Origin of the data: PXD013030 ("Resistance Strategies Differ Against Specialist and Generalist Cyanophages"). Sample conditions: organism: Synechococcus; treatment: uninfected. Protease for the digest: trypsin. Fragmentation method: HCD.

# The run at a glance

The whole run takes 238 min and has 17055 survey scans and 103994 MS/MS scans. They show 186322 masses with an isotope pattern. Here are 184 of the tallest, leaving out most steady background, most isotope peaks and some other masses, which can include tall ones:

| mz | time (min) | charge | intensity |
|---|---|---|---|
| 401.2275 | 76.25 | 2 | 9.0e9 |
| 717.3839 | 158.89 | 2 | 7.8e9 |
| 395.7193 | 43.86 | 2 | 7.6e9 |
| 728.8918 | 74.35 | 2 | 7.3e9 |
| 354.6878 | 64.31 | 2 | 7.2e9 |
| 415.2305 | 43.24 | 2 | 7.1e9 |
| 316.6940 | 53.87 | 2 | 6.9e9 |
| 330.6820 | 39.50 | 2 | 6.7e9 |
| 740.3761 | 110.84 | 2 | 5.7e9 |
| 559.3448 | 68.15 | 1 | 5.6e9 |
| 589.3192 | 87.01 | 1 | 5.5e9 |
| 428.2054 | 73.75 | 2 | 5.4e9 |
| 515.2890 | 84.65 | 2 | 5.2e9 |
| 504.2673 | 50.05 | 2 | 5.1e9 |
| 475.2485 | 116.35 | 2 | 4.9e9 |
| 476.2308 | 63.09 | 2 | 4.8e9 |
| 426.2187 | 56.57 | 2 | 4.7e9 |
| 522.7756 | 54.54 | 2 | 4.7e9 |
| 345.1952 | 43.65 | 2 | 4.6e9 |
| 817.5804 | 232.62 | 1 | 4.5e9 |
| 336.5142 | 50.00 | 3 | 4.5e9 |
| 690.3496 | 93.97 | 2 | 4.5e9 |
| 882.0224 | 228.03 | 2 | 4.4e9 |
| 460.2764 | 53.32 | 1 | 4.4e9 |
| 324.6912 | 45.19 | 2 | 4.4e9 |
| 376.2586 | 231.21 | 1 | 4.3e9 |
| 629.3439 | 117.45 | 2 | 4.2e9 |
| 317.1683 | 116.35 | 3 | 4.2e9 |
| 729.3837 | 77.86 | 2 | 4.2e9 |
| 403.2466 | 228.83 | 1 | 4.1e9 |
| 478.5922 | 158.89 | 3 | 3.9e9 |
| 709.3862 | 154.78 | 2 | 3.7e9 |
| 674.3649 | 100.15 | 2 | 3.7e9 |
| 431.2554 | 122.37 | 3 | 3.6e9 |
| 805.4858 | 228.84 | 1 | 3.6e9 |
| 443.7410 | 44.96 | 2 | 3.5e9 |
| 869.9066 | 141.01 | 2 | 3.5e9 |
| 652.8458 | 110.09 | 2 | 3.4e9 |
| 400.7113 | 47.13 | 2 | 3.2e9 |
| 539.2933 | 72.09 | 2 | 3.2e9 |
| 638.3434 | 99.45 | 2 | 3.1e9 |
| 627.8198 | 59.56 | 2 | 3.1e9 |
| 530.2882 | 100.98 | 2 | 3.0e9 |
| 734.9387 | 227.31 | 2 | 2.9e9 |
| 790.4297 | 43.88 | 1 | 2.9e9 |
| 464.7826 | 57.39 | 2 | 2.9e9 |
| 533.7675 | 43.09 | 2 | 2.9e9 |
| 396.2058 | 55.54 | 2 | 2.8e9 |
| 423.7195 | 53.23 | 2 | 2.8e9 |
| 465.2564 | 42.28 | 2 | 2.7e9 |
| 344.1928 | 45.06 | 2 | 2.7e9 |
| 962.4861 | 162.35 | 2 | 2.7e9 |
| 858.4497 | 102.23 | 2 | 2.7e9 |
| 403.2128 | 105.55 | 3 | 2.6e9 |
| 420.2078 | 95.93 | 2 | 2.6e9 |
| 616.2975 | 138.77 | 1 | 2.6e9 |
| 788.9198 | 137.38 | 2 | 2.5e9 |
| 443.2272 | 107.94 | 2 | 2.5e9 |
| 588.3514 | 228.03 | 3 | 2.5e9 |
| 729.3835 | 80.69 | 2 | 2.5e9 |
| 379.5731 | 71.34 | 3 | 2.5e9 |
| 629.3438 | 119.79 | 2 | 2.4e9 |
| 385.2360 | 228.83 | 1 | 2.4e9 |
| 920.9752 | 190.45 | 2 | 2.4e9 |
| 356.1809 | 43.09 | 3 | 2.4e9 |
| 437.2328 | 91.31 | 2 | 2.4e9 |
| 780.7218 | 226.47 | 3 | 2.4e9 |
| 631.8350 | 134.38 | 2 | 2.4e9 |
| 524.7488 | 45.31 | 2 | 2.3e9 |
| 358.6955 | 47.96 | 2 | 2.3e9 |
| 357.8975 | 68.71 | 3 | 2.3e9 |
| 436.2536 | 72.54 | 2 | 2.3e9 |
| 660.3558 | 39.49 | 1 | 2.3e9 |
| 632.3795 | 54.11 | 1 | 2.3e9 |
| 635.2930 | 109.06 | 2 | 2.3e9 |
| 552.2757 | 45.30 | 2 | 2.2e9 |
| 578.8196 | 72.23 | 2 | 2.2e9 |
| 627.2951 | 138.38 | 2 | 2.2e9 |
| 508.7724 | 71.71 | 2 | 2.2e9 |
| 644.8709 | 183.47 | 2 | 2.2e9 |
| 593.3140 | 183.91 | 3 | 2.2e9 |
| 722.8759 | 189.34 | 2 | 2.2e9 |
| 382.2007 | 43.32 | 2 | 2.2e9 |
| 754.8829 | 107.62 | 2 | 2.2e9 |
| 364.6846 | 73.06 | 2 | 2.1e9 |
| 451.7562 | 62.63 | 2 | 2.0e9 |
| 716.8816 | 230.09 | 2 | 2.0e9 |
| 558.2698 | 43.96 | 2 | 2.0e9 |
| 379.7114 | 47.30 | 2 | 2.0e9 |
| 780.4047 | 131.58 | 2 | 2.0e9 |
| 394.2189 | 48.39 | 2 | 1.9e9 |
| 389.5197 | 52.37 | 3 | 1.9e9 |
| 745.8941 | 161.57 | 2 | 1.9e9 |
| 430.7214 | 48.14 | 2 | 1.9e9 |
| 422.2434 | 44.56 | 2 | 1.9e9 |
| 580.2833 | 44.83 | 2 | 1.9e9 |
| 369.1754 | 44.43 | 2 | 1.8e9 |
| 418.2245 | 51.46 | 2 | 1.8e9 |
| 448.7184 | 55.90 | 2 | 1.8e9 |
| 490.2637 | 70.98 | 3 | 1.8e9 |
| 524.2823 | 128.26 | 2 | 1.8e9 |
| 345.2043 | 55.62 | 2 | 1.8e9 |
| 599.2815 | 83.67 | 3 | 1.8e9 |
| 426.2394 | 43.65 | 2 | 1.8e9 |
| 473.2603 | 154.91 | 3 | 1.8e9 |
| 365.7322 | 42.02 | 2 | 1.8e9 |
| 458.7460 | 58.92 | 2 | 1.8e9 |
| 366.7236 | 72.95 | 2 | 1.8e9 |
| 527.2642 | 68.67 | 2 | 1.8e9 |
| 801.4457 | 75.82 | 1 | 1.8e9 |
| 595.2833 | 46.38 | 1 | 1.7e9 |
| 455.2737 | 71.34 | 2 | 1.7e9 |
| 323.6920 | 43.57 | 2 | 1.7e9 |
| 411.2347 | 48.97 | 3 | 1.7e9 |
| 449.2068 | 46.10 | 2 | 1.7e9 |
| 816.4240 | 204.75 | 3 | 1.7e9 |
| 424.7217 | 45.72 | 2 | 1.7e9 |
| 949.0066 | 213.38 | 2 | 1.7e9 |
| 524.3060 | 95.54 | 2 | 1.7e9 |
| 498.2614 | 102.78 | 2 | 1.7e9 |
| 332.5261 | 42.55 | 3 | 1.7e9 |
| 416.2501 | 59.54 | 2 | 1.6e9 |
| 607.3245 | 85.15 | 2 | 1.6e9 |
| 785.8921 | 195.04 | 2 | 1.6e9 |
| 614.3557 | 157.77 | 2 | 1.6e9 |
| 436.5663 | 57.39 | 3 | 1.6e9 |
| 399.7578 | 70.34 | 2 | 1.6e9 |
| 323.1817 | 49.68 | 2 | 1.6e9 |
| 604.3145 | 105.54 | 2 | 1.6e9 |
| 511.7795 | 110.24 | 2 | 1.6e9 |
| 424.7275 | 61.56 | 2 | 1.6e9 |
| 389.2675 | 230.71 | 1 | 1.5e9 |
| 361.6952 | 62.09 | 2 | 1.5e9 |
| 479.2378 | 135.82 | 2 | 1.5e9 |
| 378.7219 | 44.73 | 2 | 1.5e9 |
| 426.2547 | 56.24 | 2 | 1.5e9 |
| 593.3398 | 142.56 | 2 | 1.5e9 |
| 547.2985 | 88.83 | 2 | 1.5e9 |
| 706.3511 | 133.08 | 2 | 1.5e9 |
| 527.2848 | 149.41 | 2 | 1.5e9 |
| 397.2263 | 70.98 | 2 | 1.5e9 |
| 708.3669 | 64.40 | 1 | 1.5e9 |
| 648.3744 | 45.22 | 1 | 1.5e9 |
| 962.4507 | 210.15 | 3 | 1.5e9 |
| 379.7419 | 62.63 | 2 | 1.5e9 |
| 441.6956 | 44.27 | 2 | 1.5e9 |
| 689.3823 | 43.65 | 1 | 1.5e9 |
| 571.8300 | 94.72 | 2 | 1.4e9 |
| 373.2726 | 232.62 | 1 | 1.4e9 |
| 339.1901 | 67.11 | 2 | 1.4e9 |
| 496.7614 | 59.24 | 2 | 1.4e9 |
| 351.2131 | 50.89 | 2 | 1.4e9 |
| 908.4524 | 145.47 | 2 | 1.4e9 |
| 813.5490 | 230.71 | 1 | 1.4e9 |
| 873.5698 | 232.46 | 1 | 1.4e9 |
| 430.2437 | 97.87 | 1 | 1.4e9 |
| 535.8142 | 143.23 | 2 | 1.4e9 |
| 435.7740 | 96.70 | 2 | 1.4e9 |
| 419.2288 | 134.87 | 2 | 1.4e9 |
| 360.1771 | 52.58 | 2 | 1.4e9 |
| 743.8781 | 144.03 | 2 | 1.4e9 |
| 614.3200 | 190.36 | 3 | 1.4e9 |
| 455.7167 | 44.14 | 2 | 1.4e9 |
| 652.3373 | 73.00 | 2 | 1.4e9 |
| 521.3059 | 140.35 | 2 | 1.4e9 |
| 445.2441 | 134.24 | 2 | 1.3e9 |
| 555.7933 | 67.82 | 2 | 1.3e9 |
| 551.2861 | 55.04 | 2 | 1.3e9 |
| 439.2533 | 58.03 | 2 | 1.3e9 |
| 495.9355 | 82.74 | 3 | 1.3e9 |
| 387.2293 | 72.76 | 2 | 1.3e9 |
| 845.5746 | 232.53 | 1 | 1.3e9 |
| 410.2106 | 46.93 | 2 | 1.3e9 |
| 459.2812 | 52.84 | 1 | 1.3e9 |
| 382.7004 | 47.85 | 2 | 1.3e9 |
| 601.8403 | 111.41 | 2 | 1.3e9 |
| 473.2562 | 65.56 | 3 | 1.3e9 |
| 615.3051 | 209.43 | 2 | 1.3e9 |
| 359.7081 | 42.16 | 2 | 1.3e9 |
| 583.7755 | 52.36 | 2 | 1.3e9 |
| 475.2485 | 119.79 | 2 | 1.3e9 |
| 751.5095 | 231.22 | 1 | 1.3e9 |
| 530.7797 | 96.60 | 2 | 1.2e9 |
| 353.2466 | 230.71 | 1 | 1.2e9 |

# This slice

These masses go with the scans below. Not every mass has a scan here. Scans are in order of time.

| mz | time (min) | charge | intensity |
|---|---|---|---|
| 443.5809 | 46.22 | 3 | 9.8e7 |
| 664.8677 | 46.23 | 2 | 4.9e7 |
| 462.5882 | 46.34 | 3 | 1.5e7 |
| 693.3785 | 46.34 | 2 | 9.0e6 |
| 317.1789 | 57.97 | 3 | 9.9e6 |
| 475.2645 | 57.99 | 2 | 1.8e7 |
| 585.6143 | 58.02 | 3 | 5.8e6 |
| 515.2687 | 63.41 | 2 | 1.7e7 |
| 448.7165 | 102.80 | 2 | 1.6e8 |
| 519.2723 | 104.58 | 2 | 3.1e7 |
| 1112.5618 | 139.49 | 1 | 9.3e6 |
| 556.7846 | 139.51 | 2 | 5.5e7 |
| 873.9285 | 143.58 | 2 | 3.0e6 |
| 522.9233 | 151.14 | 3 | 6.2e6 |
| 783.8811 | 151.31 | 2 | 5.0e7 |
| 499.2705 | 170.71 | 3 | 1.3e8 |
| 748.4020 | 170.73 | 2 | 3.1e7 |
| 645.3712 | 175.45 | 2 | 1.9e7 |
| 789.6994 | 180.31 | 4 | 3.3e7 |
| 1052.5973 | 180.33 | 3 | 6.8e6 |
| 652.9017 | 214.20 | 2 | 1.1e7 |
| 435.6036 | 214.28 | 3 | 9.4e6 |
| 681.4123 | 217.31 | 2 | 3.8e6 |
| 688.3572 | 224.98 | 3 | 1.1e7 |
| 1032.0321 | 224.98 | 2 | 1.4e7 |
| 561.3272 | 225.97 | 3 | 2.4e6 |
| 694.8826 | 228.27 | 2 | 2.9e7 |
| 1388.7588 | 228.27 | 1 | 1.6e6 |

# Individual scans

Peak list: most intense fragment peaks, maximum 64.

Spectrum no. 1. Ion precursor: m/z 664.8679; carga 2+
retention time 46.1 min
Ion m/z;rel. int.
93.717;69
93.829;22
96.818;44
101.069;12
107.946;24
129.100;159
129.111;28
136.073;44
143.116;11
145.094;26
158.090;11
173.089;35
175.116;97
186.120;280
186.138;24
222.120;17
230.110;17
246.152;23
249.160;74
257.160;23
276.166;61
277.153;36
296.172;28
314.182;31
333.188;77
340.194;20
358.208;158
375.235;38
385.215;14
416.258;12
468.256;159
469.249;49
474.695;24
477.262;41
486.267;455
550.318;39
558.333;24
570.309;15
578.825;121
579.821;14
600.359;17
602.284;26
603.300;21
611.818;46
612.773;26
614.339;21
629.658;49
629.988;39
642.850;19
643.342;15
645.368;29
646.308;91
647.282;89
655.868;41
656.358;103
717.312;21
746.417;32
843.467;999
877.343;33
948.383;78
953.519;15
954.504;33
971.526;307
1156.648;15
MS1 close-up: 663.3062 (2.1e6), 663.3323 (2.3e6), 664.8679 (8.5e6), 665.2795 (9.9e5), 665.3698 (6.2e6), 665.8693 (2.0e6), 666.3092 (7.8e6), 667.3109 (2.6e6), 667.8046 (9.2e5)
Rank 1: TAGKQPTSAAAVAR
Estimated probability: 99%
Ions assigned:
| m/z | ion |
|---|---|
| 101.069 | immonium Q |
| 145.094 | a2 |
| 158.090 | y1-NH3 |
| 173.089 | b2 |
| 175.116 | y1 |
| 230.110 | b3 |
| 246.152 | y2 |
| 257.160 | int(KQ) |
| 314.182 | y7-H2O++ |
| 340.194 | b4-H2O |
| 358.208 | b4 |
| 416.258 | y4 |
| 468.256 | b5-H2O |
| 469.249 | b5-NH3 |
| 477.262 | y10-H2O++ |
| 486.267 | b5 |
| 550.318 | y11++ |
| 558.333 | y6 |
| 570.309 | y12-NH3++ |
| 578.825 | y12++ |
| 614.339 | y13++ |
| 645.368 | y7 |
| 655.868 | precursor-H2O++ |
| 656.358 | precursor-NH3++ |
| 746.417 | y8 |
| 843.467 | y9 |
| 953.519 | y10-H2O |
| 954.504 | y10-NH3 |
| 971.526 | y10 |
| 1156.648 | y12 |

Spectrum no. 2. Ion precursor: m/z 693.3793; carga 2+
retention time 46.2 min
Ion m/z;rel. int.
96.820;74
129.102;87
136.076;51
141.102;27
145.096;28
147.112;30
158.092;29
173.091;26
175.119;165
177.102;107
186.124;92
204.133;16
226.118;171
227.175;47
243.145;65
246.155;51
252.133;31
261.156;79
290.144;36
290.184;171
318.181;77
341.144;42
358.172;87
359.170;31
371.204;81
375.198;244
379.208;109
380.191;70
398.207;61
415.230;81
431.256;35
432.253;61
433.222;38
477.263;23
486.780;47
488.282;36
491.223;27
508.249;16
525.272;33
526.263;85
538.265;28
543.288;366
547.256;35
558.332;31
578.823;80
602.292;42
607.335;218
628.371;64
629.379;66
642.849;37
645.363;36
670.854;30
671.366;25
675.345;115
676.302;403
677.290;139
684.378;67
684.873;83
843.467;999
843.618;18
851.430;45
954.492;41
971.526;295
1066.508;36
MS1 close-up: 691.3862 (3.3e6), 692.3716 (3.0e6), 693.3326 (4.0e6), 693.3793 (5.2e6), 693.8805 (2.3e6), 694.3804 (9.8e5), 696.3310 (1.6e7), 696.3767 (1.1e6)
Compared with scan 1, this peptide measures about 57.02 Da heavier. The peaks in common include scan 1's b2, y1, y2, y6, y7, y9 and y10. Moved by the same mass, divided by the ion's charge: scan 1's b4 to 415.230, b5 to 543.288, y11++ to 578.823, y12++ to 607.335, y13++ to 642.849.
Rank 1: TAGK(+57.02)QPTSAAAVAR
Estimated probability: 90%
Ions assigned:
| m/z | ion |
|---|---|
| 145.096 | a2 |
| 158.092 | y1-NH3 |
| 173.091 | b2 |
| 175.119 | y1 |
| 226.118 | int(QP) |
| 243.145 | int(GK(+57.02)) |
| 246.155 | y2 |
| 371.204 | int(GK(+57.02)Q) |
| 398.207 | b4-NH3 |
| 415.230 | b4 |
| 477.263 | y10-H2O++ |
| 525.272 | b5-H2O |
| 526.263 | b5-NH3 |
| 543.288 | b5 |
| 558.332 | y6 |
| 578.823 | y11++ |
| 607.335 | y12++ |
| 642.849 | y13++ |
| 645.363 | y7 |
| 684.378 | precursor-H2O++ |
| 684.873 | precursor-NH3++ |
| 843.467 | y9 |
| 954.492 | y10-NH3 |
| 971.526 | y10 |

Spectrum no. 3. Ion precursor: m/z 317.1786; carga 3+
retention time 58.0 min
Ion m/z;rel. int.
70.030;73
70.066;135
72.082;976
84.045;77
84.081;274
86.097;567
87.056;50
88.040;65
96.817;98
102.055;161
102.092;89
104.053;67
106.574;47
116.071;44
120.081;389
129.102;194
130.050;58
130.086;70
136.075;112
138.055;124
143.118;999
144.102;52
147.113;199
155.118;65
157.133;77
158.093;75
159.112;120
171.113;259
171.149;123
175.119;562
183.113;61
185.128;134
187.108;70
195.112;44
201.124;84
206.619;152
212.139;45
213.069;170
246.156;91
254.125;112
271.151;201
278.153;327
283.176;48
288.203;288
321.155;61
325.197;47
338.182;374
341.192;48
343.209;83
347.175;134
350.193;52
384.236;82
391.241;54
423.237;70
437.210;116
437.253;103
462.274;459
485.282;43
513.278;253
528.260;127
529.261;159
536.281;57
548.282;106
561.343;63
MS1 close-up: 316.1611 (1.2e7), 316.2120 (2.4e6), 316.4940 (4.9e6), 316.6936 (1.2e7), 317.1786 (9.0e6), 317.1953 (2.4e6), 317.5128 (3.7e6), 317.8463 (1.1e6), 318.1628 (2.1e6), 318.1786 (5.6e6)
Rank 1: NRLEVYR
Estimated probability: 99%
Ions assigned:
| m/z | ion |
|---|---|
| 72.082 | immonium V |
| 84.045 | immonium E-H2O |
| 86.097 | immonium L/I |
| 87.056 | a1 |
| 102.055 | immonium E |
| 136.075 | immonium Y |
| 158.093 | y1-NH3 |
| 175.119 | y1 |
| 254.125 | b2-NH3 |
| 271.151 | b2 |
| 321.155 | y2-NH3 |
| 338.182 | y2 |
| 384.236 | b3 |
| 437.253 | y3 |
| 485.282 | a4 |
| 513.278 | b4 |
| 548.282 | y4-H2O |

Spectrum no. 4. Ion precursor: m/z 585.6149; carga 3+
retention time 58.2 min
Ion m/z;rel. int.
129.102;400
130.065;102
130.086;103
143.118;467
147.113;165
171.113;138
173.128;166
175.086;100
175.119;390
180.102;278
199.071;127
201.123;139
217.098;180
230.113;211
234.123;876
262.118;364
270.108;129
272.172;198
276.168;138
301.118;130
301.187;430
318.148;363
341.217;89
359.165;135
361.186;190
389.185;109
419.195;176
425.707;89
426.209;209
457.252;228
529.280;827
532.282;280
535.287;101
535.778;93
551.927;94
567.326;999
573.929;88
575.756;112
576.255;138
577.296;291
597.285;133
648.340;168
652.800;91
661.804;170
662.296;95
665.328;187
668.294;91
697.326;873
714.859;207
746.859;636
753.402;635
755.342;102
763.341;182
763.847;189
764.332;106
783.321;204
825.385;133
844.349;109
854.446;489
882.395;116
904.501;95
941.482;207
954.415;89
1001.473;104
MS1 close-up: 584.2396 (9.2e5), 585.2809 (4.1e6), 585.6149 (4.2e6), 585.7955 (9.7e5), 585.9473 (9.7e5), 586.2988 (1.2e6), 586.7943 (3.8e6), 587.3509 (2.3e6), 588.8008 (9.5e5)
Rank 1: NFVAEC(+57.02)EAGKPEM(+15.99)KK picked at isotope +1
Estimated probability: 90%
Alternatives: NFVAEC(+57.02)EAGKP(+15.99)EMKK picked at isotope +1, 10%
The peaks do not settle the modification site.
Ions assigned (first sequence):
| m/z | ion |
|---|---|
| 129.102 | y1-H2O |
| 130.086 | y1-NH3 |
| 147.113 | y1 |
| 234.123 | a2 |
| 262.118 | b2 |
| 361.186 | b3 |
| 597.285 | y10++ |
| 648.340 | y5 |
| 652.800 | y11-H2O++ |
| 661.804 | y11++ |
| 665.328 | y12-CH4SO++ |
| 697.326 | y12++ |
| 714.859 | y13-CH4SO++ |
| 746.859 | y13++ |

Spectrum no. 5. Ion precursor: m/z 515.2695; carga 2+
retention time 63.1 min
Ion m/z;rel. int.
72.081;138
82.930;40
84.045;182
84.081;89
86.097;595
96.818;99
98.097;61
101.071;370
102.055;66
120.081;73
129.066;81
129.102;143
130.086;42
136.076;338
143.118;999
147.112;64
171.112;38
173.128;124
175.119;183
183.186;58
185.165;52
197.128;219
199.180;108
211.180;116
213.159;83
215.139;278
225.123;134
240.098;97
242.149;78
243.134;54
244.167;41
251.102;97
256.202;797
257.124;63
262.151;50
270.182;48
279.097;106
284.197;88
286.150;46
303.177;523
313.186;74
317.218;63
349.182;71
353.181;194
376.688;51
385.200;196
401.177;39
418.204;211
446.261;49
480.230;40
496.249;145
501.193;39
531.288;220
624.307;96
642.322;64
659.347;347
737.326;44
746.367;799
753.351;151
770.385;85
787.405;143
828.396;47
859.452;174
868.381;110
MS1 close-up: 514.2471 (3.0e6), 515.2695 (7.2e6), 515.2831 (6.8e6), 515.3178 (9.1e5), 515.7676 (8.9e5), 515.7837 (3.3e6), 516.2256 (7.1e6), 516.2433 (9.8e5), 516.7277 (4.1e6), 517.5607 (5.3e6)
Rank 1: ELQQLDQR
Estimated probability: 99%
Ions assigned:
| m/z | ion |
|---|---|
| 84.045 | immonium E-H2O |
| 86.097 | immonium L/I |
| 101.071 | immonium Q |
| 102.055 | a1 |
| 175.119 | y1 |
| 215.139 | a2 |
| 225.123 | b2-H2O |
| 243.134 | b2 |
| 286.150 | y2-NH3 |
| 303.177 | y2 |
| 353.181 | b3-H2O |
| 385.200 | y6-H2O++ |
| 401.177 | y3-NH3 |
| 418.204 | y3 |
| 531.288 | y4 |
| 642.322 | y5-NH3 |
| 659.347 | y5 |
| 770.385 | y6-NH3 |
| 787.405 | y6 |
Another precursor seems to contribute: YDEQFSSR (2+), giving y2 262.151, b2 279.097, y3 349.182, y4 496.249, y5 624.307, y6 753.351, y7 868.381

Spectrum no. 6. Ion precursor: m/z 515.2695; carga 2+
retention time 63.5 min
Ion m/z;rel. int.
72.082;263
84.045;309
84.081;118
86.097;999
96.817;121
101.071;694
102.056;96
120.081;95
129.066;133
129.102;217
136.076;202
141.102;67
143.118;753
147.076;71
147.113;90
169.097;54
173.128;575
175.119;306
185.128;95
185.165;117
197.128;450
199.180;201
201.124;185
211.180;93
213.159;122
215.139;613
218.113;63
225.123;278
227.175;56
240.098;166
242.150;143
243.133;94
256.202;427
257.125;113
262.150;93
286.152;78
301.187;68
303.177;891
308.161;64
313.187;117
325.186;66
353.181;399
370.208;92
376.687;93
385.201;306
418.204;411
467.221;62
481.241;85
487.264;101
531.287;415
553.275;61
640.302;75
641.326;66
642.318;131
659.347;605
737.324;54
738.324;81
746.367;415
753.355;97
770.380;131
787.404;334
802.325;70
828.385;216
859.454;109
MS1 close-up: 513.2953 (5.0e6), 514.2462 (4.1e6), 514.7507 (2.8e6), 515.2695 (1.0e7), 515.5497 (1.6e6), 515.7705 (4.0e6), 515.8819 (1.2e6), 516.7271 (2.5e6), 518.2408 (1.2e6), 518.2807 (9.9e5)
The same precursor as scan 5 and at about the same time. Recurring here: scan 5's b2, y1, y2, y3, y4, y5 and y6.
Rank 1: ELQQLDQR
Estimated probability: 99%
Ions assigned:
| m/z | ion |
|---|---|
| 84.045 | immonium E-H2O |
| 86.097 | immonium L/I |
| 101.071 | immonium Q |
| 102.056 | a1 |
| 175.119 | y1 |
| 215.139 | a2 |
| 225.123 | b2-H2O |
| 242.150 | int(LQ) |
| 243.133 | b2 |
| 257.125 | int(QQ) |
| 286.152 | y2-NH3 |
| 303.177 | y2 |
| 353.181 | b3-H2O |
| 370.208 | int(LQQ) |
| 385.201 | y6-H2O++ |
| 418.204 | y3 |
| 481.241 | b4-H2O |
| 531.287 | y4 |
| 642.318 | y5-NH3 |
| 659.347 | y5 |
| 770.380 | y6-NH3 |
| 787.404 | y6 |

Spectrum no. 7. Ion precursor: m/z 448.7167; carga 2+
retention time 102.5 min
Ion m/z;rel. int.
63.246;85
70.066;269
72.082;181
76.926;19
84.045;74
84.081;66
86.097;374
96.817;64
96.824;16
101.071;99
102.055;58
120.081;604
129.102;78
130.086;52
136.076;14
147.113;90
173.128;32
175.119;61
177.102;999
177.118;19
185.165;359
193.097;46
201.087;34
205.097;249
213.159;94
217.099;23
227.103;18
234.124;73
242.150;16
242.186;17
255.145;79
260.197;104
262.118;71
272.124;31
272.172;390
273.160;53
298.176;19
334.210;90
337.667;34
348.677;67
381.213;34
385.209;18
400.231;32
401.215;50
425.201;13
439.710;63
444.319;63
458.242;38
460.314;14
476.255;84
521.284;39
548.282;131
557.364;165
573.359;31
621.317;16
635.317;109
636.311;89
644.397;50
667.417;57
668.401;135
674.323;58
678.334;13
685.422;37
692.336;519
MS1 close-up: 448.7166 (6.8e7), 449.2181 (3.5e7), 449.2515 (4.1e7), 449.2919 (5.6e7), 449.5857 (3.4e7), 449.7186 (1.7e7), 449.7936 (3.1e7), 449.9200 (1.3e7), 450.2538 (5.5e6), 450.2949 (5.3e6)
Rank 1: GFGSFEPR
Estimated probability: 99%
Ions assigned:
| m/z | ion |
|---|---|
| 70.066 | immonium P |
| 84.045 | immonium E-H2O |
| 102.055 | immonium E |
| 120.081 | immonium F |
| 175.119 | y1 |
| 177.102 | a2 |
| 205.097 | b2 |
| 227.103 | int(EP) |
| 234.124 | a3 |
| 255.145 | y2-NH3 |
| 262.118 | b3 |
| 272.172 | y2 |
| 337.667 | y6-H2O++ |
| 401.215 | y3 |
| 439.710 | precursor-H2O++ |
| 548.282 | y4 |
| 635.317 | y5 |
| 674.323 | y6-H2O |
| 692.336 | y6 |

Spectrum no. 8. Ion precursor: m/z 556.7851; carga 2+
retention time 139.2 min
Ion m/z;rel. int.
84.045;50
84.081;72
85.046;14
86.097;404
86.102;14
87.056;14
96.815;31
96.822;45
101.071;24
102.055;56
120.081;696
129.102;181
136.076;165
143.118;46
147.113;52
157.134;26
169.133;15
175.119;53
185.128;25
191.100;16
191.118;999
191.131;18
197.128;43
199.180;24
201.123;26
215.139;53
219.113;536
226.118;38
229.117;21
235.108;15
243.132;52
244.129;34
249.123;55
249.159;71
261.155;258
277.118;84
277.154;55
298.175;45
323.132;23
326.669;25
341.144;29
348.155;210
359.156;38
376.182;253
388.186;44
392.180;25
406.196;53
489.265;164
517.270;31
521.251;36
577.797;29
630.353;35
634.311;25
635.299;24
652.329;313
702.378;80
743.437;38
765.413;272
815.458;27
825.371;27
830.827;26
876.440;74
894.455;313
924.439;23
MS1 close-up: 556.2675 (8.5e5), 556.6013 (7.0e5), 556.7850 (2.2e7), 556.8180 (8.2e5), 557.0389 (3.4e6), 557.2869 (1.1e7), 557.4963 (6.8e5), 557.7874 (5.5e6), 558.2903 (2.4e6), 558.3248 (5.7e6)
Rank 1: AFELYIDNK
Estimated probability: 99%
Ions assigned:
| m/z | ion |
|---|---|
| 84.045 | immonium E-H2O |
| 84.081 | immonium K-NH3 |
| 86.097 | immonium L/I |
| 87.056 | immonium N |
| 102.055 | immonium E |
| 120.081 | immonium F |
| 129.102 | y1-H2O |
| 136.076 | immonium Y |
| 147.113 | y1 |
| 191.118 | a2 |
| 201.123 | int(ID-CO) |
| 215.139 | int(EL-CO) |
| 219.113 | b2 |
| 229.117 | int(ID) |
| 243.132 | int(EL) |
| 244.129 | y2-NH3 |
| 249.123 | int(FE-CO) |
| 249.159 | int(LY-CO) |
| 261.155 | y2 |
| 277.118 | int(FE) |
| 277.154 | int(LY) |
| 326.669 | y5++ |
| 348.155 | b3 |
| 359.156 | y3-NH3 |
| 376.182 | y3 |
| 388.186 | int(ELY-H2O) |
| 392.180 | int(YID) |
| 406.196 | int(ELY) |
| 489.265 | y4 |
| 635.299 | y5-NH3 |
| 652.329 | y5 |
| 765.413 | y6 |
| 876.440 | y7-H2O |
| 894.455 | y7 |

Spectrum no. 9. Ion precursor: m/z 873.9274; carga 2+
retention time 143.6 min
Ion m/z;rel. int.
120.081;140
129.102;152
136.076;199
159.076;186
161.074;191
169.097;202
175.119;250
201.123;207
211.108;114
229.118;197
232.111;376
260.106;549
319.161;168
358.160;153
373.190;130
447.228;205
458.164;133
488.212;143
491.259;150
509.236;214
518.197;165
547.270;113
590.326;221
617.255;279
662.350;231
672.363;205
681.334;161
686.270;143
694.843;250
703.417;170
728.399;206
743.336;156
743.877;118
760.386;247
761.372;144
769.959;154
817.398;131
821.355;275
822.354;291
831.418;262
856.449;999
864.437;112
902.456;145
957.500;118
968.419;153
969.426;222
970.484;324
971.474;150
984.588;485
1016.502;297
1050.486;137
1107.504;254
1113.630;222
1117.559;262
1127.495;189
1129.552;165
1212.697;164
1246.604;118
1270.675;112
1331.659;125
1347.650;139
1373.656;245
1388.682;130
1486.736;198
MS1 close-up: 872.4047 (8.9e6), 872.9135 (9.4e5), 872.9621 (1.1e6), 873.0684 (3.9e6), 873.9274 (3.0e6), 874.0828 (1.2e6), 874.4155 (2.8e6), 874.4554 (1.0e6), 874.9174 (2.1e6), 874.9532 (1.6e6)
Rank 1: not identified

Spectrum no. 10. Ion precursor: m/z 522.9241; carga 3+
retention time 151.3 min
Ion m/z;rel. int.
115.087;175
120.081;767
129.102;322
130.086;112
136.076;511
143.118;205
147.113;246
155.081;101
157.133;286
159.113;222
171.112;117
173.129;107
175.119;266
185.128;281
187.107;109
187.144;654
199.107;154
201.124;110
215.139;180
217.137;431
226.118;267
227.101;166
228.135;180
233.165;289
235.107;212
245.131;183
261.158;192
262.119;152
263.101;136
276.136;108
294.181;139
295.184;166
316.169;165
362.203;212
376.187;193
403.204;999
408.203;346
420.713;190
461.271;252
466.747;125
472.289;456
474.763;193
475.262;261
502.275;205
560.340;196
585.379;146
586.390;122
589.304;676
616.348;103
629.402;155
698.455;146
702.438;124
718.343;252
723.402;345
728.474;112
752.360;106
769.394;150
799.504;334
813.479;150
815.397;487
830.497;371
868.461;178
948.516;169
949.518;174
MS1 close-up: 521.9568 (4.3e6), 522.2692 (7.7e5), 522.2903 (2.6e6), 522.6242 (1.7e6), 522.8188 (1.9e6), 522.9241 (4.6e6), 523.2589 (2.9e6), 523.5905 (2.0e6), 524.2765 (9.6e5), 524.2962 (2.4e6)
Rank 1: IFDFQTPESVGGNR
Estimated probability: 99%
Ions assigned:
| m/z | ion |
|---|---|
| 120.081 | immonium F |
| 175.119 | y1 |
| 233.165 | a2 |
| 261.158 | b2 |
| 376.187 | b3 |
| 403.204 | y4 |
| 408.203 | y8++ |
| 502.275 | y5 |
| 589.304 | y6 |
| 718.343 | y7 |
| 752.360 | b6 |
| 815.397 | y8 |
Another precursor seems to contribute: LAVGFGAPQYVVSQK (3+), giving y1 147.113, b2 185.128, y3 362.203, y4 461.271, y5 560.340, b7 616.348, y6 723.402, y8 948.516

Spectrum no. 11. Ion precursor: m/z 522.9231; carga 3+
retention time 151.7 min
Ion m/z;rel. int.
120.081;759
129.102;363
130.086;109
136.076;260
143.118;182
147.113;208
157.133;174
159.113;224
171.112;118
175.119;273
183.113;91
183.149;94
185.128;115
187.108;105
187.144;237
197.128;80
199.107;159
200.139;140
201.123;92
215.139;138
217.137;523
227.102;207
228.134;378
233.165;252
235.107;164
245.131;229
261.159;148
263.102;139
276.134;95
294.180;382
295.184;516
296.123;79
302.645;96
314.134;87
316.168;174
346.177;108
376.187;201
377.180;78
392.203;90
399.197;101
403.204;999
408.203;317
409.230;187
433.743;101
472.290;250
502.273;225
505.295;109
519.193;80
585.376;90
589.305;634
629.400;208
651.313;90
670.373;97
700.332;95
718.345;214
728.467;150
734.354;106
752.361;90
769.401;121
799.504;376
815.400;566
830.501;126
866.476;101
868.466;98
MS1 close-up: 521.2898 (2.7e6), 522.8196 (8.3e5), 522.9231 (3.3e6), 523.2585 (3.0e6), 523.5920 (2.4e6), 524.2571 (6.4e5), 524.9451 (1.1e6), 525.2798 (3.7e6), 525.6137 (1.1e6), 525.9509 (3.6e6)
The same precursor as scan 10 and at about the same time. The peaks in common include scan 10's b6, y1, y4, y5, y6, y7, y8 and y8++.
Rank 1: IFDFQTPESVGGNR
Estimated probability: 99%
Ions assigned:
| m/z | ion |
|---|---|
| 120.081 | immonium F |
| 175.119 | y1 |
| 233.165 | a2 |
| 261.159 | b2 |
| 296.123 | int(PES-H2O) |
| 314.134 | int(PES) |
| 376.187 | b3 |
| 377.180 | int(FQT) |
| 399.197 | y8-H2O++ |
| 403.204 | y4 |
| 408.203 | y8++ |
| 502.273 | y5 |
| 589.305 | y6 |
| 651.313 | b5 |
| 700.332 | y7-H2O |
| 718.345 | y7 |
| 734.354 | b6-H2O |
| 752.361 | b6 |
| 815.400 | y8 |

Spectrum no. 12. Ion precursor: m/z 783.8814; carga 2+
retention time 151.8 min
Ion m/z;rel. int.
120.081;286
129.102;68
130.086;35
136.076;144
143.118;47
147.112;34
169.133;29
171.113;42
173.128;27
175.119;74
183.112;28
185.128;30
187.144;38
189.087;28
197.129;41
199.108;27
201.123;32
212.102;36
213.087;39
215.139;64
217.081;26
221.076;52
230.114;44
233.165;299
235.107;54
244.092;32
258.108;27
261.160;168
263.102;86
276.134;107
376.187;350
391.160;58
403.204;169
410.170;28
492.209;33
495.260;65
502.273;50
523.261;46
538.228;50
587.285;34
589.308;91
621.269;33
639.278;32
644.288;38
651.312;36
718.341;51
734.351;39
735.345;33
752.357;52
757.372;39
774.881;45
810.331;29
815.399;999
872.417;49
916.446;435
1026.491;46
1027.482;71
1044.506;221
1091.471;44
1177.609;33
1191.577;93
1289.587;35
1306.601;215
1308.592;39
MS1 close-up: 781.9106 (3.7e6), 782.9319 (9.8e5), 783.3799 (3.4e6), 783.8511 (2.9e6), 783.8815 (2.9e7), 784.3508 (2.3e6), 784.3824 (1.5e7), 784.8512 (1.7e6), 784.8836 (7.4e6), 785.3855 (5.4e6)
Same neutral mass as scan 11, in a different charge state and at about the same time. The peaks in common include scan 11's b5, b6, y1, y4, y5, y6, y7 and y8.
Rank 1: IFDFQTPESVGGNR
Estimated probability: 99%
Ions assigned:
| m/z | ion |
|---|---|
| 120.081 | immonium F |
| 171.113 | int(TP-CO) |
| 175.119 | y1 |
| 189.087 | int(ES-CO) |
| 199.108 | int(TP) |
| 212.102 | int(QT-H2O) |
| 217.081 | int(ES) |
| 230.114 | int(QT) |
| 233.165 | a2 |
| 235.107 | int(FD-CO) |
| 261.160 | b2 |
| 263.102 | int(FD) |
| 276.134 | int(FQ) |
| 376.187 | b3 |
| 391.160 | int(DFQ) |
| 403.204 | y4 |
| 410.170 | int(FDF) |
| 492.209 | int(DFQT) |
| 495.260 | a4 |
| 502.273 | y5 |
| 523.261 | b4 |
| 538.228 | int(FDFQ) |
| 587.285 | y11-H2O++ |
| 589.308 | y6 |
| 651.312 | b5 |
| 718.341 | y7 |
| 734.351 | b6-H2O |
| 735.345 | b6-NH3 |
| 752.357 | b6 |
| 774.881 | precursor-H2O++ |
| 815.399 | y8 |
| 916.446 | y9 |
| 1026.491 | y10-H2O |
| 1027.482 | y10-NH3 |
| 1044.506 | y10 |
| 1191.577 | y11 |
| 1289.587 | y12-NH3 |
| 1306.601 | y12 |

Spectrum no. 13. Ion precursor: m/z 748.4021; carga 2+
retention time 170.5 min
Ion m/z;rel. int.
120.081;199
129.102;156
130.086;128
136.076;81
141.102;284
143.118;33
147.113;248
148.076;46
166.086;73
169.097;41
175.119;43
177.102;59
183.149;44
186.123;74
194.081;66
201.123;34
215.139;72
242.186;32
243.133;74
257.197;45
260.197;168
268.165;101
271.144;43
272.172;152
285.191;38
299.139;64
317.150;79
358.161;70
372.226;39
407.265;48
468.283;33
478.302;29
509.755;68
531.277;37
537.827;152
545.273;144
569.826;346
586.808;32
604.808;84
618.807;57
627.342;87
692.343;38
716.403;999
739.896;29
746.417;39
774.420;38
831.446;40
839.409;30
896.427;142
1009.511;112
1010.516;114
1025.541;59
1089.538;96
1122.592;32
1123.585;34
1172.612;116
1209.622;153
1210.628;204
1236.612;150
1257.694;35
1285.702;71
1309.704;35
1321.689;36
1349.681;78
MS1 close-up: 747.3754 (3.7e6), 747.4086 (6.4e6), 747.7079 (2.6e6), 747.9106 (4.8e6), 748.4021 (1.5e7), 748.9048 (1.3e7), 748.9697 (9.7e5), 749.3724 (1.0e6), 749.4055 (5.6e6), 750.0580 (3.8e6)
Rank 1: LEDIRFPM(+15.99)AFIK
Estimated probability: 99%
Ions assigned:
| m/z | ion |
|---|---|
| 120.081 | immonium F |
| 129.102 | y1-H2O |
| 130.086 | y1-NH3 |
| 147.113 | y1 |
| 215.139 | a2 |
| 242.186 | y2-H2O |
| 243.133 | b2 |
| 260.197 | y2 |
| 358.161 | b3 |
| 407.265 | y3 |
| 478.302 | y4 |
| 509.755 | b8++ |
| 537.827 | y9-CH4SO++ |
| 545.273 | b9++ |
| 569.826 | y9++ |
| 618.807 | b10++ |
| 627.342 | b5 |
| 716.403 | precursor-CH4SO++ |
| 739.896 | precursor-NH3++ |
| 746.417 | a6 |
| 774.420 | b6 |
| 1025.541 | b9-CH4SO |
| 1089.538 | b9 |
| 1172.612 | b10-CH4SO |
| 1236.612 | b10 |
| 1285.702 | b11-CH4SO |
| 1321.689 | a11 |
| 1349.681 | b11 |

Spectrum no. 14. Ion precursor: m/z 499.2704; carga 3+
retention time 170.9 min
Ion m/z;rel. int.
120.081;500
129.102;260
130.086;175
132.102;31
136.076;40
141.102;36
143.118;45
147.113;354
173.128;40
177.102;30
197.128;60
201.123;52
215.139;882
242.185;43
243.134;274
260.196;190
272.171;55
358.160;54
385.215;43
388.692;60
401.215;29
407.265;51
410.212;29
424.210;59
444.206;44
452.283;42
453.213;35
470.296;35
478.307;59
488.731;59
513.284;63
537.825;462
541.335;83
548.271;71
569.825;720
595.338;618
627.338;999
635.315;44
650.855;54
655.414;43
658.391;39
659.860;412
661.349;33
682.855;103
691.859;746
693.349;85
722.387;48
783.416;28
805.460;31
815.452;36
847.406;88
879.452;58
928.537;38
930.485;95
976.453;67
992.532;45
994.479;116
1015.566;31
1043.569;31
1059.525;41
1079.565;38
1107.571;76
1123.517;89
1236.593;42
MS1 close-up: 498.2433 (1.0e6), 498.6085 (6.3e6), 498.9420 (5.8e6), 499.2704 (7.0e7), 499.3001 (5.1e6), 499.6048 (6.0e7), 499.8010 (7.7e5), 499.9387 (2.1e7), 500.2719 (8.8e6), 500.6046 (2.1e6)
The same neutral mass as scan 13, at another charge and at about the same time. The peaks in common include scan 13's b2, b3, y1, y2, y3, y4 and y9++.
Rank 1: LEDIRFPM(+15.99)AFIK
Estimated probability: 95%
Ions assigned:
| m/z | ion |
|---|---|
| 120.081 | immonium F |
| 129.102 | y1-H2O |
| 130.086 | y1-NH3 |
| 147.113 | y1 |
| 215.139 | a2 |
| 242.185 | y2-H2O |
| 243.134 | b2 |
| 260.196 | y2 |
| 358.160 | b3 |
| 407.265 | y3 |
| 478.307 | y4 |
| 513.284 | y8++ |
| 537.825 | y9-CH4SO++ |
| 569.825 | y9++ |
| 658.391 | y6-CH4SO |
| 659.860 | y11-CH4SO++ |
| 682.855 | y11-H2O++ |
| 691.859 | y11++ |
| 722.387 | y6 |
| 805.460 | y7-CH4SO |

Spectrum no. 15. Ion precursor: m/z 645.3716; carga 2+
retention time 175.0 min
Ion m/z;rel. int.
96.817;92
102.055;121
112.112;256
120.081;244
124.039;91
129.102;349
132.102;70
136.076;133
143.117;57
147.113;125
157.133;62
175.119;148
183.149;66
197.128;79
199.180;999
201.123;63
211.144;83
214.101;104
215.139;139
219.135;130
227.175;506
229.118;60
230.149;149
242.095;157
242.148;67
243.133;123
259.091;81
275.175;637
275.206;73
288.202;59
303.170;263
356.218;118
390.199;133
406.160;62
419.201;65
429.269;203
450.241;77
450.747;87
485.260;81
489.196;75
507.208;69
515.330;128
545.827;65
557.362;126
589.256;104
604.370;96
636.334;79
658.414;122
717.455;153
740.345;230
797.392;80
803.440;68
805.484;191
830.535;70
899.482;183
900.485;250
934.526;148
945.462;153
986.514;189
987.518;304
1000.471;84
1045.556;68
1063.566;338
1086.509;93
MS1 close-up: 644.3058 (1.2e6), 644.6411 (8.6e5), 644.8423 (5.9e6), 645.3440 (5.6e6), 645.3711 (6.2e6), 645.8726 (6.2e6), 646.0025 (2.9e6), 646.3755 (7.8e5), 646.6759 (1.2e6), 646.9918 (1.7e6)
Rank 1: IIEEFTKPLSL
Estimated probability: 99%
Ions assigned:
| m/z | ion |
|---|---|
| 102.055 | immonium E |
| 120.081 | immonium F |
| 132.102 | y1 |
| 199.180 | a2 |
| 201.123 | y2-H2O |
| 219.135 | y2 |
| 227.175 | b2 |
| 356.218 | b3 |
| 406.160 | int(EEF) |
| 429.269 | y4 |
| 485.260 | b4 |
| 507.208 | int(EEFT) |
| 557.362 | y5 |
| 658.414 | y6 |
| 805.484 | y7 |
| 934.526 | y8 |
| 1045.556 | y9-H2O |
| 1063.566 | y9 |

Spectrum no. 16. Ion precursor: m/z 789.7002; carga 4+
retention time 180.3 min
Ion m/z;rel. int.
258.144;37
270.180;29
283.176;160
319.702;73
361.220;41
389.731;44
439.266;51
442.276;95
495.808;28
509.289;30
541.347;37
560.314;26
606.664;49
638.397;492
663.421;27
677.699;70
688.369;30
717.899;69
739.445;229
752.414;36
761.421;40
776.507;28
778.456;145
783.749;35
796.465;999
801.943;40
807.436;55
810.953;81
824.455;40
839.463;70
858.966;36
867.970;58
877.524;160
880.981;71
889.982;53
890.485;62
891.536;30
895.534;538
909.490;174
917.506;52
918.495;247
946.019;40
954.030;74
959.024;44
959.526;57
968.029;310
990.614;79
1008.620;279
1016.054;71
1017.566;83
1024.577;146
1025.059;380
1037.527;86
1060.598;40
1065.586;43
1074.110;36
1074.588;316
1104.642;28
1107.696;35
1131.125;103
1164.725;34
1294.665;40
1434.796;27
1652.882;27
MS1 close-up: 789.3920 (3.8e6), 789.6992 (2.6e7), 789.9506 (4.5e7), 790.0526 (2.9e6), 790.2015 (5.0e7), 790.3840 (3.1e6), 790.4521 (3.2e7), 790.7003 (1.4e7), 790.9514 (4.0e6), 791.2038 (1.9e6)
Rank 1: NVPGKPGLLLDKDGSGVSVGTGVIVGTPVGPLR
Estimated probability: 90%
Ions assigned:
| m/z | ion |
|---|---|
| 258.144 | int(VGT) |
| 270.180 | int(GVI) |
| 283.176 | a3 |
| 319.702 | y6++ |
| 361.220 | y7-H2O++ |
| 389.731 | y8-H2O++ |
| 439.266 | y9-H2O++ |
| 442.276 | y4 |
| 495.808 | y10-H2O++ |
| 541.347 | y5 |
| 638.397 | y6 |
| 739.445 | y7 |
| 778.456 | y8-H2O |
| 796.465 | y8 |
| 824.455 | b17++ |
| 858.966 | b18-H2O++ |
| 867.970 | b18++ |
| 877.524 | y9-H2O |
| 895.534 | y9 |
| 917.506 | b19++ |
| 946.019 | b20++ |
| 990.614 | y10-H2O |
| 1008.620 | y10 |
| 1016.054 | b22-H2O++ |
| 1017.566 | y22-H2O++ |
| 1025.059 | b22++ |
| 1065.586 | b23-H2O++ |
| 1074.588 | b23++ |
| 1104.642 | b11 |
| 1107.696 | y11 |
| 1131.125 | b24++ |
| 1434.796 | b31++ |

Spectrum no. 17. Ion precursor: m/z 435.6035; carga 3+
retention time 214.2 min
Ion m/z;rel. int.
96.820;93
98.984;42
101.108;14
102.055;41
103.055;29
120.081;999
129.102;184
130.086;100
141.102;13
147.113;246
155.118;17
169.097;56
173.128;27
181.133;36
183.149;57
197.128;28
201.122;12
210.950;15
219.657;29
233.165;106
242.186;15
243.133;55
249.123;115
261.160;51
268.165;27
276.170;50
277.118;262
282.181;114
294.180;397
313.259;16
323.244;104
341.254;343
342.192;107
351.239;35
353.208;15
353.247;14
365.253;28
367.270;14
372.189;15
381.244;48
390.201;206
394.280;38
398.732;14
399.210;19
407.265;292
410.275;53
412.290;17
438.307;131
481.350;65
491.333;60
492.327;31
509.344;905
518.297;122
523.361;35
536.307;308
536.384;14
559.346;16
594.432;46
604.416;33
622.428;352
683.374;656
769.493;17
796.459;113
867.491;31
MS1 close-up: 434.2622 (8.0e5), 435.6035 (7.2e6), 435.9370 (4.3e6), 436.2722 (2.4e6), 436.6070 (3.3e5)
Rank 1: KLVPALFELFK
Estimated probability: 99%
Ions assigned:
| m/z | ion |
|---|---|
| 101.108 | a1 |
| 102.055 | immonium E |
| 120.081 | immonium F |
| 129.102 | y1-H2O |
| 130.086 | y1-NH3 |
| 141.102 | int(PA-CO) |
| 147.113 | y1 |
| 169.097 | int(PA) |
| 197.128 | int(VP) |
| 219.657 | b4++ |
| 233.165 | int(LF-CO) |
| 242.186 | b2 |
| 243.133 | int(EL) |
| 249.123 | int(FE-CO) |
| 261.160 | int(LF) |
| 268.165 | int(VPA) |
| 276.170 | y2-H2O |
| 277.118 | int(FE) |
| 282.181 | int(PAL) |
| 294.180 | y2 |
| 313.259 | a3 |
| 323.244 | b3-H2O |
| 341.254 | b3 |
| 342.192 | y5++ |
| 372.189 | int(LFE-H2O) |
| 390.201 | int(LFE) |
| 398.732 | y6++ |
| 407.265 | y3 |
| 438.307 | b4 |
| 481.350 | a5 |
| 491.333 | b5-H2O |
| 509.344 | b5 |
| 518.297 | y4-H2O |
| 536.307 | y4 |
| 594.432 | a6 |
| 604.416 | b6-H2O |
| 622.428 | b6 |
| 683.374 | y5 |
| 769.493 | b7 |
| 796.459 | y6 |
| 867.491 | y7 |

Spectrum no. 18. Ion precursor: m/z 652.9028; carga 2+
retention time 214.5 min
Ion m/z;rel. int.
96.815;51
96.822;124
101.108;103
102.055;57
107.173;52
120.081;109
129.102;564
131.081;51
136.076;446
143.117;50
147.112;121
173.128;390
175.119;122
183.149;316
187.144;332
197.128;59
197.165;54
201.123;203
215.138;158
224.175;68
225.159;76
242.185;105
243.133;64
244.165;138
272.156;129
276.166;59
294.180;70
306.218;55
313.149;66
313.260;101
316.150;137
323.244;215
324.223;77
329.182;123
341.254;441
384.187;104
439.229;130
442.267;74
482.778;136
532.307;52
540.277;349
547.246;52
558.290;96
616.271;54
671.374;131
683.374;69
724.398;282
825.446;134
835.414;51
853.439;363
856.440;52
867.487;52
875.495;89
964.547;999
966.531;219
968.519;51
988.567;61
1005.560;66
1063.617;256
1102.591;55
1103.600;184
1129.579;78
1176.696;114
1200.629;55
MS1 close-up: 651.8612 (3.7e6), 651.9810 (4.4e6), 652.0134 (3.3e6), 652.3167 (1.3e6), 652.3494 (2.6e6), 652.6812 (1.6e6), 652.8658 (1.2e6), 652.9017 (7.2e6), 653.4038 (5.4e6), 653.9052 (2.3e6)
Same neutral mass as scan 17, at another charge and at about the same time. Shared peaks include scan 17's b2, b3, y1, y2, y5 and y7.
Rank 1: KLVPALFELFK
Estimated probability: 99%
Ions assigned:
| m/z | ion |
|---|---|
| 101.108 | a1 |
| 102.055 | immonium E |
| 120.081 | immonium F |
| 129.102 | y1-H2O |
| 147.112 | y1 |
| 224.175 | b2-H2O |
| 225.159 | b2-NH3 |
| 242.185 | b2 |
| 294.180 | y2 |
| 313.260 | a3 |
| 323.244 | b3-H2O |
| 341.254 | b3 |
| 482.778 | y8++ |
| 532.307 | y9++ |
| 558.290 | int(PALFE) |
| 671.374 | int(PALFEL) |
| 683.374 | y5 |
| 867.487 | y7 |
| 964.547 | y8 |
| 1063.617 | y9 |
| 1176.696 | y10 |

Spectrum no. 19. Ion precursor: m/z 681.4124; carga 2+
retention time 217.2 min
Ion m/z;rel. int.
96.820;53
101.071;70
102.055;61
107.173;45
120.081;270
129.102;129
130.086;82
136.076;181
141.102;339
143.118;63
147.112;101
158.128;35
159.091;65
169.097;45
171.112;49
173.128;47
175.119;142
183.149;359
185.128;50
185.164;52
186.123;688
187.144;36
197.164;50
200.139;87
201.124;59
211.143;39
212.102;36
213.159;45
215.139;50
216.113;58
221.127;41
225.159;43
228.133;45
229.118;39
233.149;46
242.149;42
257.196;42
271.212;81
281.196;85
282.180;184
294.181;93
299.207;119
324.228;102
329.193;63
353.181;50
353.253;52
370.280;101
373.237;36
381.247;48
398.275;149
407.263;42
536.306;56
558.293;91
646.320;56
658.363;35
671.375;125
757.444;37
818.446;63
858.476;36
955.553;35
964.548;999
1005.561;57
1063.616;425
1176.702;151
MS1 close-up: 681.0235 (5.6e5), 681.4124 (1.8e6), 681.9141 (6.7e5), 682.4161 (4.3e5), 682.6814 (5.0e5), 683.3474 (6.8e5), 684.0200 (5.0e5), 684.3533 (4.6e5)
Rank 1: (+57.02)-KLVPALFELFK
Estimated probability: 50%
Alternatives: K(+57.02)LVPALFELFK, 40%
The peaks do not settle the modification site.
Ions assigned (first sequence):
| m/z | ion |
|---|---|
| 102.055 | immonium E |
| 120.081 | immonium F |
| 129.102 | y1-H2O |
| 130.086 | y1-NH3 |
| 141.102 | int(PA-CO) |
| 147.112 | y1 |
| 158.128 | a1 |
| 169.097 | int(PA) |
| 185.128 | int(AL) |
| 185.164 | int(LV-CO) |
| 186.123 | b1 |
| 213.159 | int(LV) |
| 271.212 | a2 |
| 281.196 | b2-H2O |
| 282.180 | b2-NH3 |
| 294.181 | y2 |
| 299.207 | b2 |
| 370.280 | a3 |
| 381.247 | b3-NH3 |
| 398.275 | b3 |
| 407.263 | y3 |
| 536.306 | y4 |
| 558.293 | int(PALFE) |
| 671.375 | int(PALFEL) |
| 955.553 | b8 |
| 964.548 | y8 |
| 1063.616 | y9 |
| 1176.702 | y10 |

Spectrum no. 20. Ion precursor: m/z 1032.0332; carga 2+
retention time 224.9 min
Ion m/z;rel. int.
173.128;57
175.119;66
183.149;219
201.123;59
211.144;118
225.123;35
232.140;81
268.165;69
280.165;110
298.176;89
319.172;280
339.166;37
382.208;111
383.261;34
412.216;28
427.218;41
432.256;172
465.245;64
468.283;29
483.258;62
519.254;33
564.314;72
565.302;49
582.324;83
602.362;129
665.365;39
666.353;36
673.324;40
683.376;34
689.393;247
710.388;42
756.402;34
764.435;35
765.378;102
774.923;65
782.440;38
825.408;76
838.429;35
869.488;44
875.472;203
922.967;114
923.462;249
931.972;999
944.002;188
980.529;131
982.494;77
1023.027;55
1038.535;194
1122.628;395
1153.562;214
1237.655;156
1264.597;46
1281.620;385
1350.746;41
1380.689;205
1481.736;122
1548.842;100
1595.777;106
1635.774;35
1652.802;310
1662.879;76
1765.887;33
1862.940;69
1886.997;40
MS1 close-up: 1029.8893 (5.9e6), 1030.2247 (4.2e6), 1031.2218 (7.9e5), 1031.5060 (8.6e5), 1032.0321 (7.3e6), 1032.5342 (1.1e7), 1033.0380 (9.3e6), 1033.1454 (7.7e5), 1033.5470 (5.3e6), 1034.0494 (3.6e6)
Rank 1: VTPIGNTVQDYWSGLISGR
Estimated probability: 99%
Ions assigned:
| m/z | ion |
|---|---|
| 173.128 | a2 |
| 175.119 | y1 |
| 183.149 | int(PI-CO) |
| 201.123 | b2 |
| 211.144 | int(PI) |
| 232.140 | y2 |
| 268.165 | int(PIG) |
| 280.165 | b3-H2O |
| 298.176 | b3 |
| 319.172 | y3 |
| 382.208 | int(PIGN) |
| 432.256 | y4 |
| 468.283 | b5 |
| 483.258 | int(PIGNT) |
| 564.314 | b6-H2O |
| 565.302 | b6-NH3 |
| 582.324 | b6 |
| 602.362 | y6 |
| 665.365 | b7-H2O |
| 683.376 | b7 |
| 689.393 | y7 |
| 764.435 | b8-H2O |
| 782.440 | b8 |
| 875.472 | y8 |
| 922.967 | y17-H2O++ |
| 923.462 | y17-NH3++ |
| 931.972 | y17++ |
| 982.494 | y18++ |
| 1023.027 | precursor-H2O++ |
| 1038.535 | y9 |
| 1153.562 | y10 |
| 1264.597 | y11-NH3 |
| 1281.620 | y11 |
| 1380.689 | y12 |
| 1481.736 | y13 |
| 1595.777 | y14 |
| 1635.774 | y15-NH3 |
| 1652.802 | y15 |
| 1765.887 | y16 |
| 1862.940 | y17 |

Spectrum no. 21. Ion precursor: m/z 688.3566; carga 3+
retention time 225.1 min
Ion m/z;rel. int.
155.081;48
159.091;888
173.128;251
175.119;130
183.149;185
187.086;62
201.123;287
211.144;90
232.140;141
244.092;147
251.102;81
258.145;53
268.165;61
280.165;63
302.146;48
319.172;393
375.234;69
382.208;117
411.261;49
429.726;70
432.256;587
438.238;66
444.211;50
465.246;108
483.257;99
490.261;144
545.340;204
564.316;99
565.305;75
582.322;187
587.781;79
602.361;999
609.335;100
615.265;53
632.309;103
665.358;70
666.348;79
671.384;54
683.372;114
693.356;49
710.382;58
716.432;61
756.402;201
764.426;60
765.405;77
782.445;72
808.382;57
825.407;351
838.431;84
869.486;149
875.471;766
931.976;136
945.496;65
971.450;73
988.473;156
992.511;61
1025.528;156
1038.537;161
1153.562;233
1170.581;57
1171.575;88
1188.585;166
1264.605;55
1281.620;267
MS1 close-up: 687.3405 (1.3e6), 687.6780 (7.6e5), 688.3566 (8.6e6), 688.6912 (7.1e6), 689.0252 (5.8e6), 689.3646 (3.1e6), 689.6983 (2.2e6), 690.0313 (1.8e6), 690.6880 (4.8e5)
The same neutral mass as scan 20, in a different charge state and at about the same time. The peaks in common include scan 20's y3, y4, y6, y8, y9, y10, y11 and y17++.
Rank 1: VTPIGNTVQDYWSGLISGR
Estimated probability: 99%
Ions assigned:
| m/z | ion |
|---|---|
| 159.091 | immonium W |
| 173.128 | a2 |
| 175.119 | y1 |
| 183.149 | int(PI-CO) |
| 201.123 | b2 |
| 211.144 | int(PI) |
| 232.140 | y2 |
| 244.092 | int(QD) |
| 258.145 | int(SGL) |
| 268.165 | int(PIG) |
| 280.165 | b3-H2O |
| 302.146 | y3-NH3 |
| 319.172 | y3 |
| 382.208 | int(PIGN) |
| 411.261 | b4 |
| 429.726 | y8-NH3++ |
| 432.256 | y4 |
| 438.238 | y8++ |
| 444.211 | int(TVQD) |
| 483.257 | int(PIGNT) |
| 545.340 | y5 |
| 564.316 | b6-H2O |
| 582.322 | b6 |
| 602.361 | y6 |
| 632.309 | y11-H2O++ |
| 665.358 | b7-H2O |
| 666.348 | b7-NH3 |
| 671.384 | y7-H2O |
| 683.372 | b7 |
| 764.426 | b8-H2O |
| 782.445 | b8 |
| 875.471 | y8 |
| 931.976 | y17++ |
| 1025.528 | b10 |
| 1038.537 | y9 |
| 1153.562 | y10 |
| 1170.581 | b11-H2O |
| 1188.585 | b11 |
| 1264.605 | y11-NH3 |
| 1281.620 | y11 |

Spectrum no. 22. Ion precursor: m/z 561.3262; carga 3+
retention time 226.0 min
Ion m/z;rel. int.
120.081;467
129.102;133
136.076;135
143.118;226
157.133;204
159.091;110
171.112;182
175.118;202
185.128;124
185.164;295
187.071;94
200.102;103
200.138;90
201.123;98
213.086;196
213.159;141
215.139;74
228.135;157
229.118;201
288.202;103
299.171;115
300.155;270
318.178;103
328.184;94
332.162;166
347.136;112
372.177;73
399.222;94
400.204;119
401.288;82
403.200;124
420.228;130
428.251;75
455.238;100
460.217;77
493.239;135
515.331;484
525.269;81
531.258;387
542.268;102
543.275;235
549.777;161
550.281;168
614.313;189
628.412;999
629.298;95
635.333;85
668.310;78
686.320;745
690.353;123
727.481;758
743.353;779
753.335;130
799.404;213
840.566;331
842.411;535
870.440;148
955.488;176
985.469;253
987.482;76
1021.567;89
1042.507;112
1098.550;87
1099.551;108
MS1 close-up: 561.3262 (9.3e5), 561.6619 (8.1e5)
Rank 1: ALM(+15.99)AQPDVLVINLLR
Estimated probability: 99%
Ions assigned:
| m/z | ion |
|---|---|
| 157.133 | a2 |
| 175.118 | y1 |
| 185.128 | b2 |
| 185.164 | int(VL-CO) |
| 200.102 | int(AQ) |
| 213.086 | int(PD) |
| 213.159 | int(VL) |
| 228.135 | int(IN) |
| 288.202 | y2 |
| 328.184 | int(DVL) |
| 332.162 | b3 |
| 347.136 | int(M(+15.99)AQ) |
| 401.288 | y3 |
| 403.200 | b4 |
| 515.331 | y4 |
| 531.258 | b5 |
| 628.412 | y5 |
| 727.481 | y6 |
| 840.566 | y7 |
| 842.411 | b8 |
| 955.488 | b9 |
Another precursor seems to contribute: KADIDAEVQAVIDAIGSSHGGGK (4+), giving b2 200.138, y4 318.178, b4 428.251, y5 455.238, y6 542.268, b5 543.275, b6 614.313, y7 629.298, y8 686.320, b7 743.353, y9 799.404, y10 870.440, y11 985.469, y12 1098.550

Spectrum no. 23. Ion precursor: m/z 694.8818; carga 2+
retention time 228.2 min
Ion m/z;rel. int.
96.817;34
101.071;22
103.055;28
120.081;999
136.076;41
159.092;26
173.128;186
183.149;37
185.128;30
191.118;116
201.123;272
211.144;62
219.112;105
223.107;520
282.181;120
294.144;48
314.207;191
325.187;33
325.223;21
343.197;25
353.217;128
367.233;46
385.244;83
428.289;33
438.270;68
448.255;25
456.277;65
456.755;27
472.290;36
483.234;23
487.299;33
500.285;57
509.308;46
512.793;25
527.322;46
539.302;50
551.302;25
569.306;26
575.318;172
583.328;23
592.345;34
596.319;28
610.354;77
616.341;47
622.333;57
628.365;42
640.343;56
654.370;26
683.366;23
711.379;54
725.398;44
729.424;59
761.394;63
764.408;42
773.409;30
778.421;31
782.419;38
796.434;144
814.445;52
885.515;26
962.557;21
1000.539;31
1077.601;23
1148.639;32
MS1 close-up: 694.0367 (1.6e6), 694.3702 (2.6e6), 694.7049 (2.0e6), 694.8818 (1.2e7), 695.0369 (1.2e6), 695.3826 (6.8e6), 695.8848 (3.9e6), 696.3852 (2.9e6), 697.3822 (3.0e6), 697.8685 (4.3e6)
Rank 1: SLLAAATWPLAAFG
Estimated probability: 99%
Ions assigned:
| m/z | ion |
|---|---|
| 120.081 | immonium F |
| 159.092 | immonium W |
| 173.128 | a2 |
| 183.149 | int(PL-CO) |
| 185.128 | int(LA) |
| 191.118 | int(AF-CO) |
| 201.123 | b2 |
| 211.144 | int(PL) |
| 219.112 | int(AF) |
| 223.107 | y2 |
| 282.181 | int(PLA) |
| 294.144 | y3 |
| 314.207 | b3 |
| 353.217 | int(PLAA) |
| 367.233 | b4-H2O |
| 385.244 | b4 |
| 428.289 | a5 |
| 438.270 | b5-H2O |
| 456.277 | b5 |
| 500.285 | int(PLAAF) |
| 509.308 | b6-H2O |
| 527.322 | b6 |
| 575.318 | y6 |
| 610.354 | b7-H2O |
| 628.365 | b7 |
| 761.394 | y7 |
| 796.434 | b8-H2O |
| 814.445 | b8 |
| 1077.601 | b11-H2O |
| 1148.639 | b12-H2O |

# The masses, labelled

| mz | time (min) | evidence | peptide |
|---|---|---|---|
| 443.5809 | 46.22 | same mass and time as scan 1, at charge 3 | TAGKQPTSAAAVAR |
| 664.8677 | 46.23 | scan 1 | TAGKQPTSAAAVAR |
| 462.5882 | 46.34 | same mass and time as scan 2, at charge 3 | TAGK(+57.02)QPTSAAAVAR |
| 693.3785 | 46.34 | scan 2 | TAGK(+57.02)QPTSAAAVAR |
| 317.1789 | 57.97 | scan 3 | NRLEVYR |
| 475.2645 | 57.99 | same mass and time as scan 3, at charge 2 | NRLEVYR |
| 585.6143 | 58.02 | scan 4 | NFVAEC(+57.02)EAGKPEM(+15.99)KK picked at isotope +1 (site uncertain) |
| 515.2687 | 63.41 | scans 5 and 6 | ELQQLDQR |
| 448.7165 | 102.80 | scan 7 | GFGSFEPR |
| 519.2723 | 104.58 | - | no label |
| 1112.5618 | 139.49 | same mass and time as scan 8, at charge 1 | AFELYIDNK |
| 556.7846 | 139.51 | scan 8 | AFELYIDNK |
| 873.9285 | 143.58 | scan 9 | no label |
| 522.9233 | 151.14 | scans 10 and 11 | IFDFQTPESVGGNR |
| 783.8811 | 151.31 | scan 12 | IFDFQTPESVGGNR |
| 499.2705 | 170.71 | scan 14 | LEDIRFPM(+15.99)AFIK |
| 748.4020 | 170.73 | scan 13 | LEDIRFPM(+15.99)AFIK |
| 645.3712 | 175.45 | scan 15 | IIEEFTKPLSL |
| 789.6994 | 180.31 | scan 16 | NVPGKPGLLLDKDGSGVSVGTGVIVGTPVGPLR |
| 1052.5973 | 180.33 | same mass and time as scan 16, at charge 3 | NVPGKPGLLLDKDGSGVSVGTGVIVGTPVGPLR |
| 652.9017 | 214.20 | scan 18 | KLVPALFELFK |
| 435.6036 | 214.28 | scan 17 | KLVPALFELFK |
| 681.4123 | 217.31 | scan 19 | (+57.02)-KLVPALFELFK (site uncertain) |
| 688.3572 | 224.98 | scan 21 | VTPIGNTVQDYWSGLISGR |
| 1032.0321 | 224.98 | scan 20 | VTPIGNTVQDYWSGLISGR |
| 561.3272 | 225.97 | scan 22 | ALM(+15.99)AQPDVLVINLLR |
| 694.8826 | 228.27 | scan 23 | SLLAAATWPLAAFG |
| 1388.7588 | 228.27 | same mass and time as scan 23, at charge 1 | SLLAAATWPLAAFG |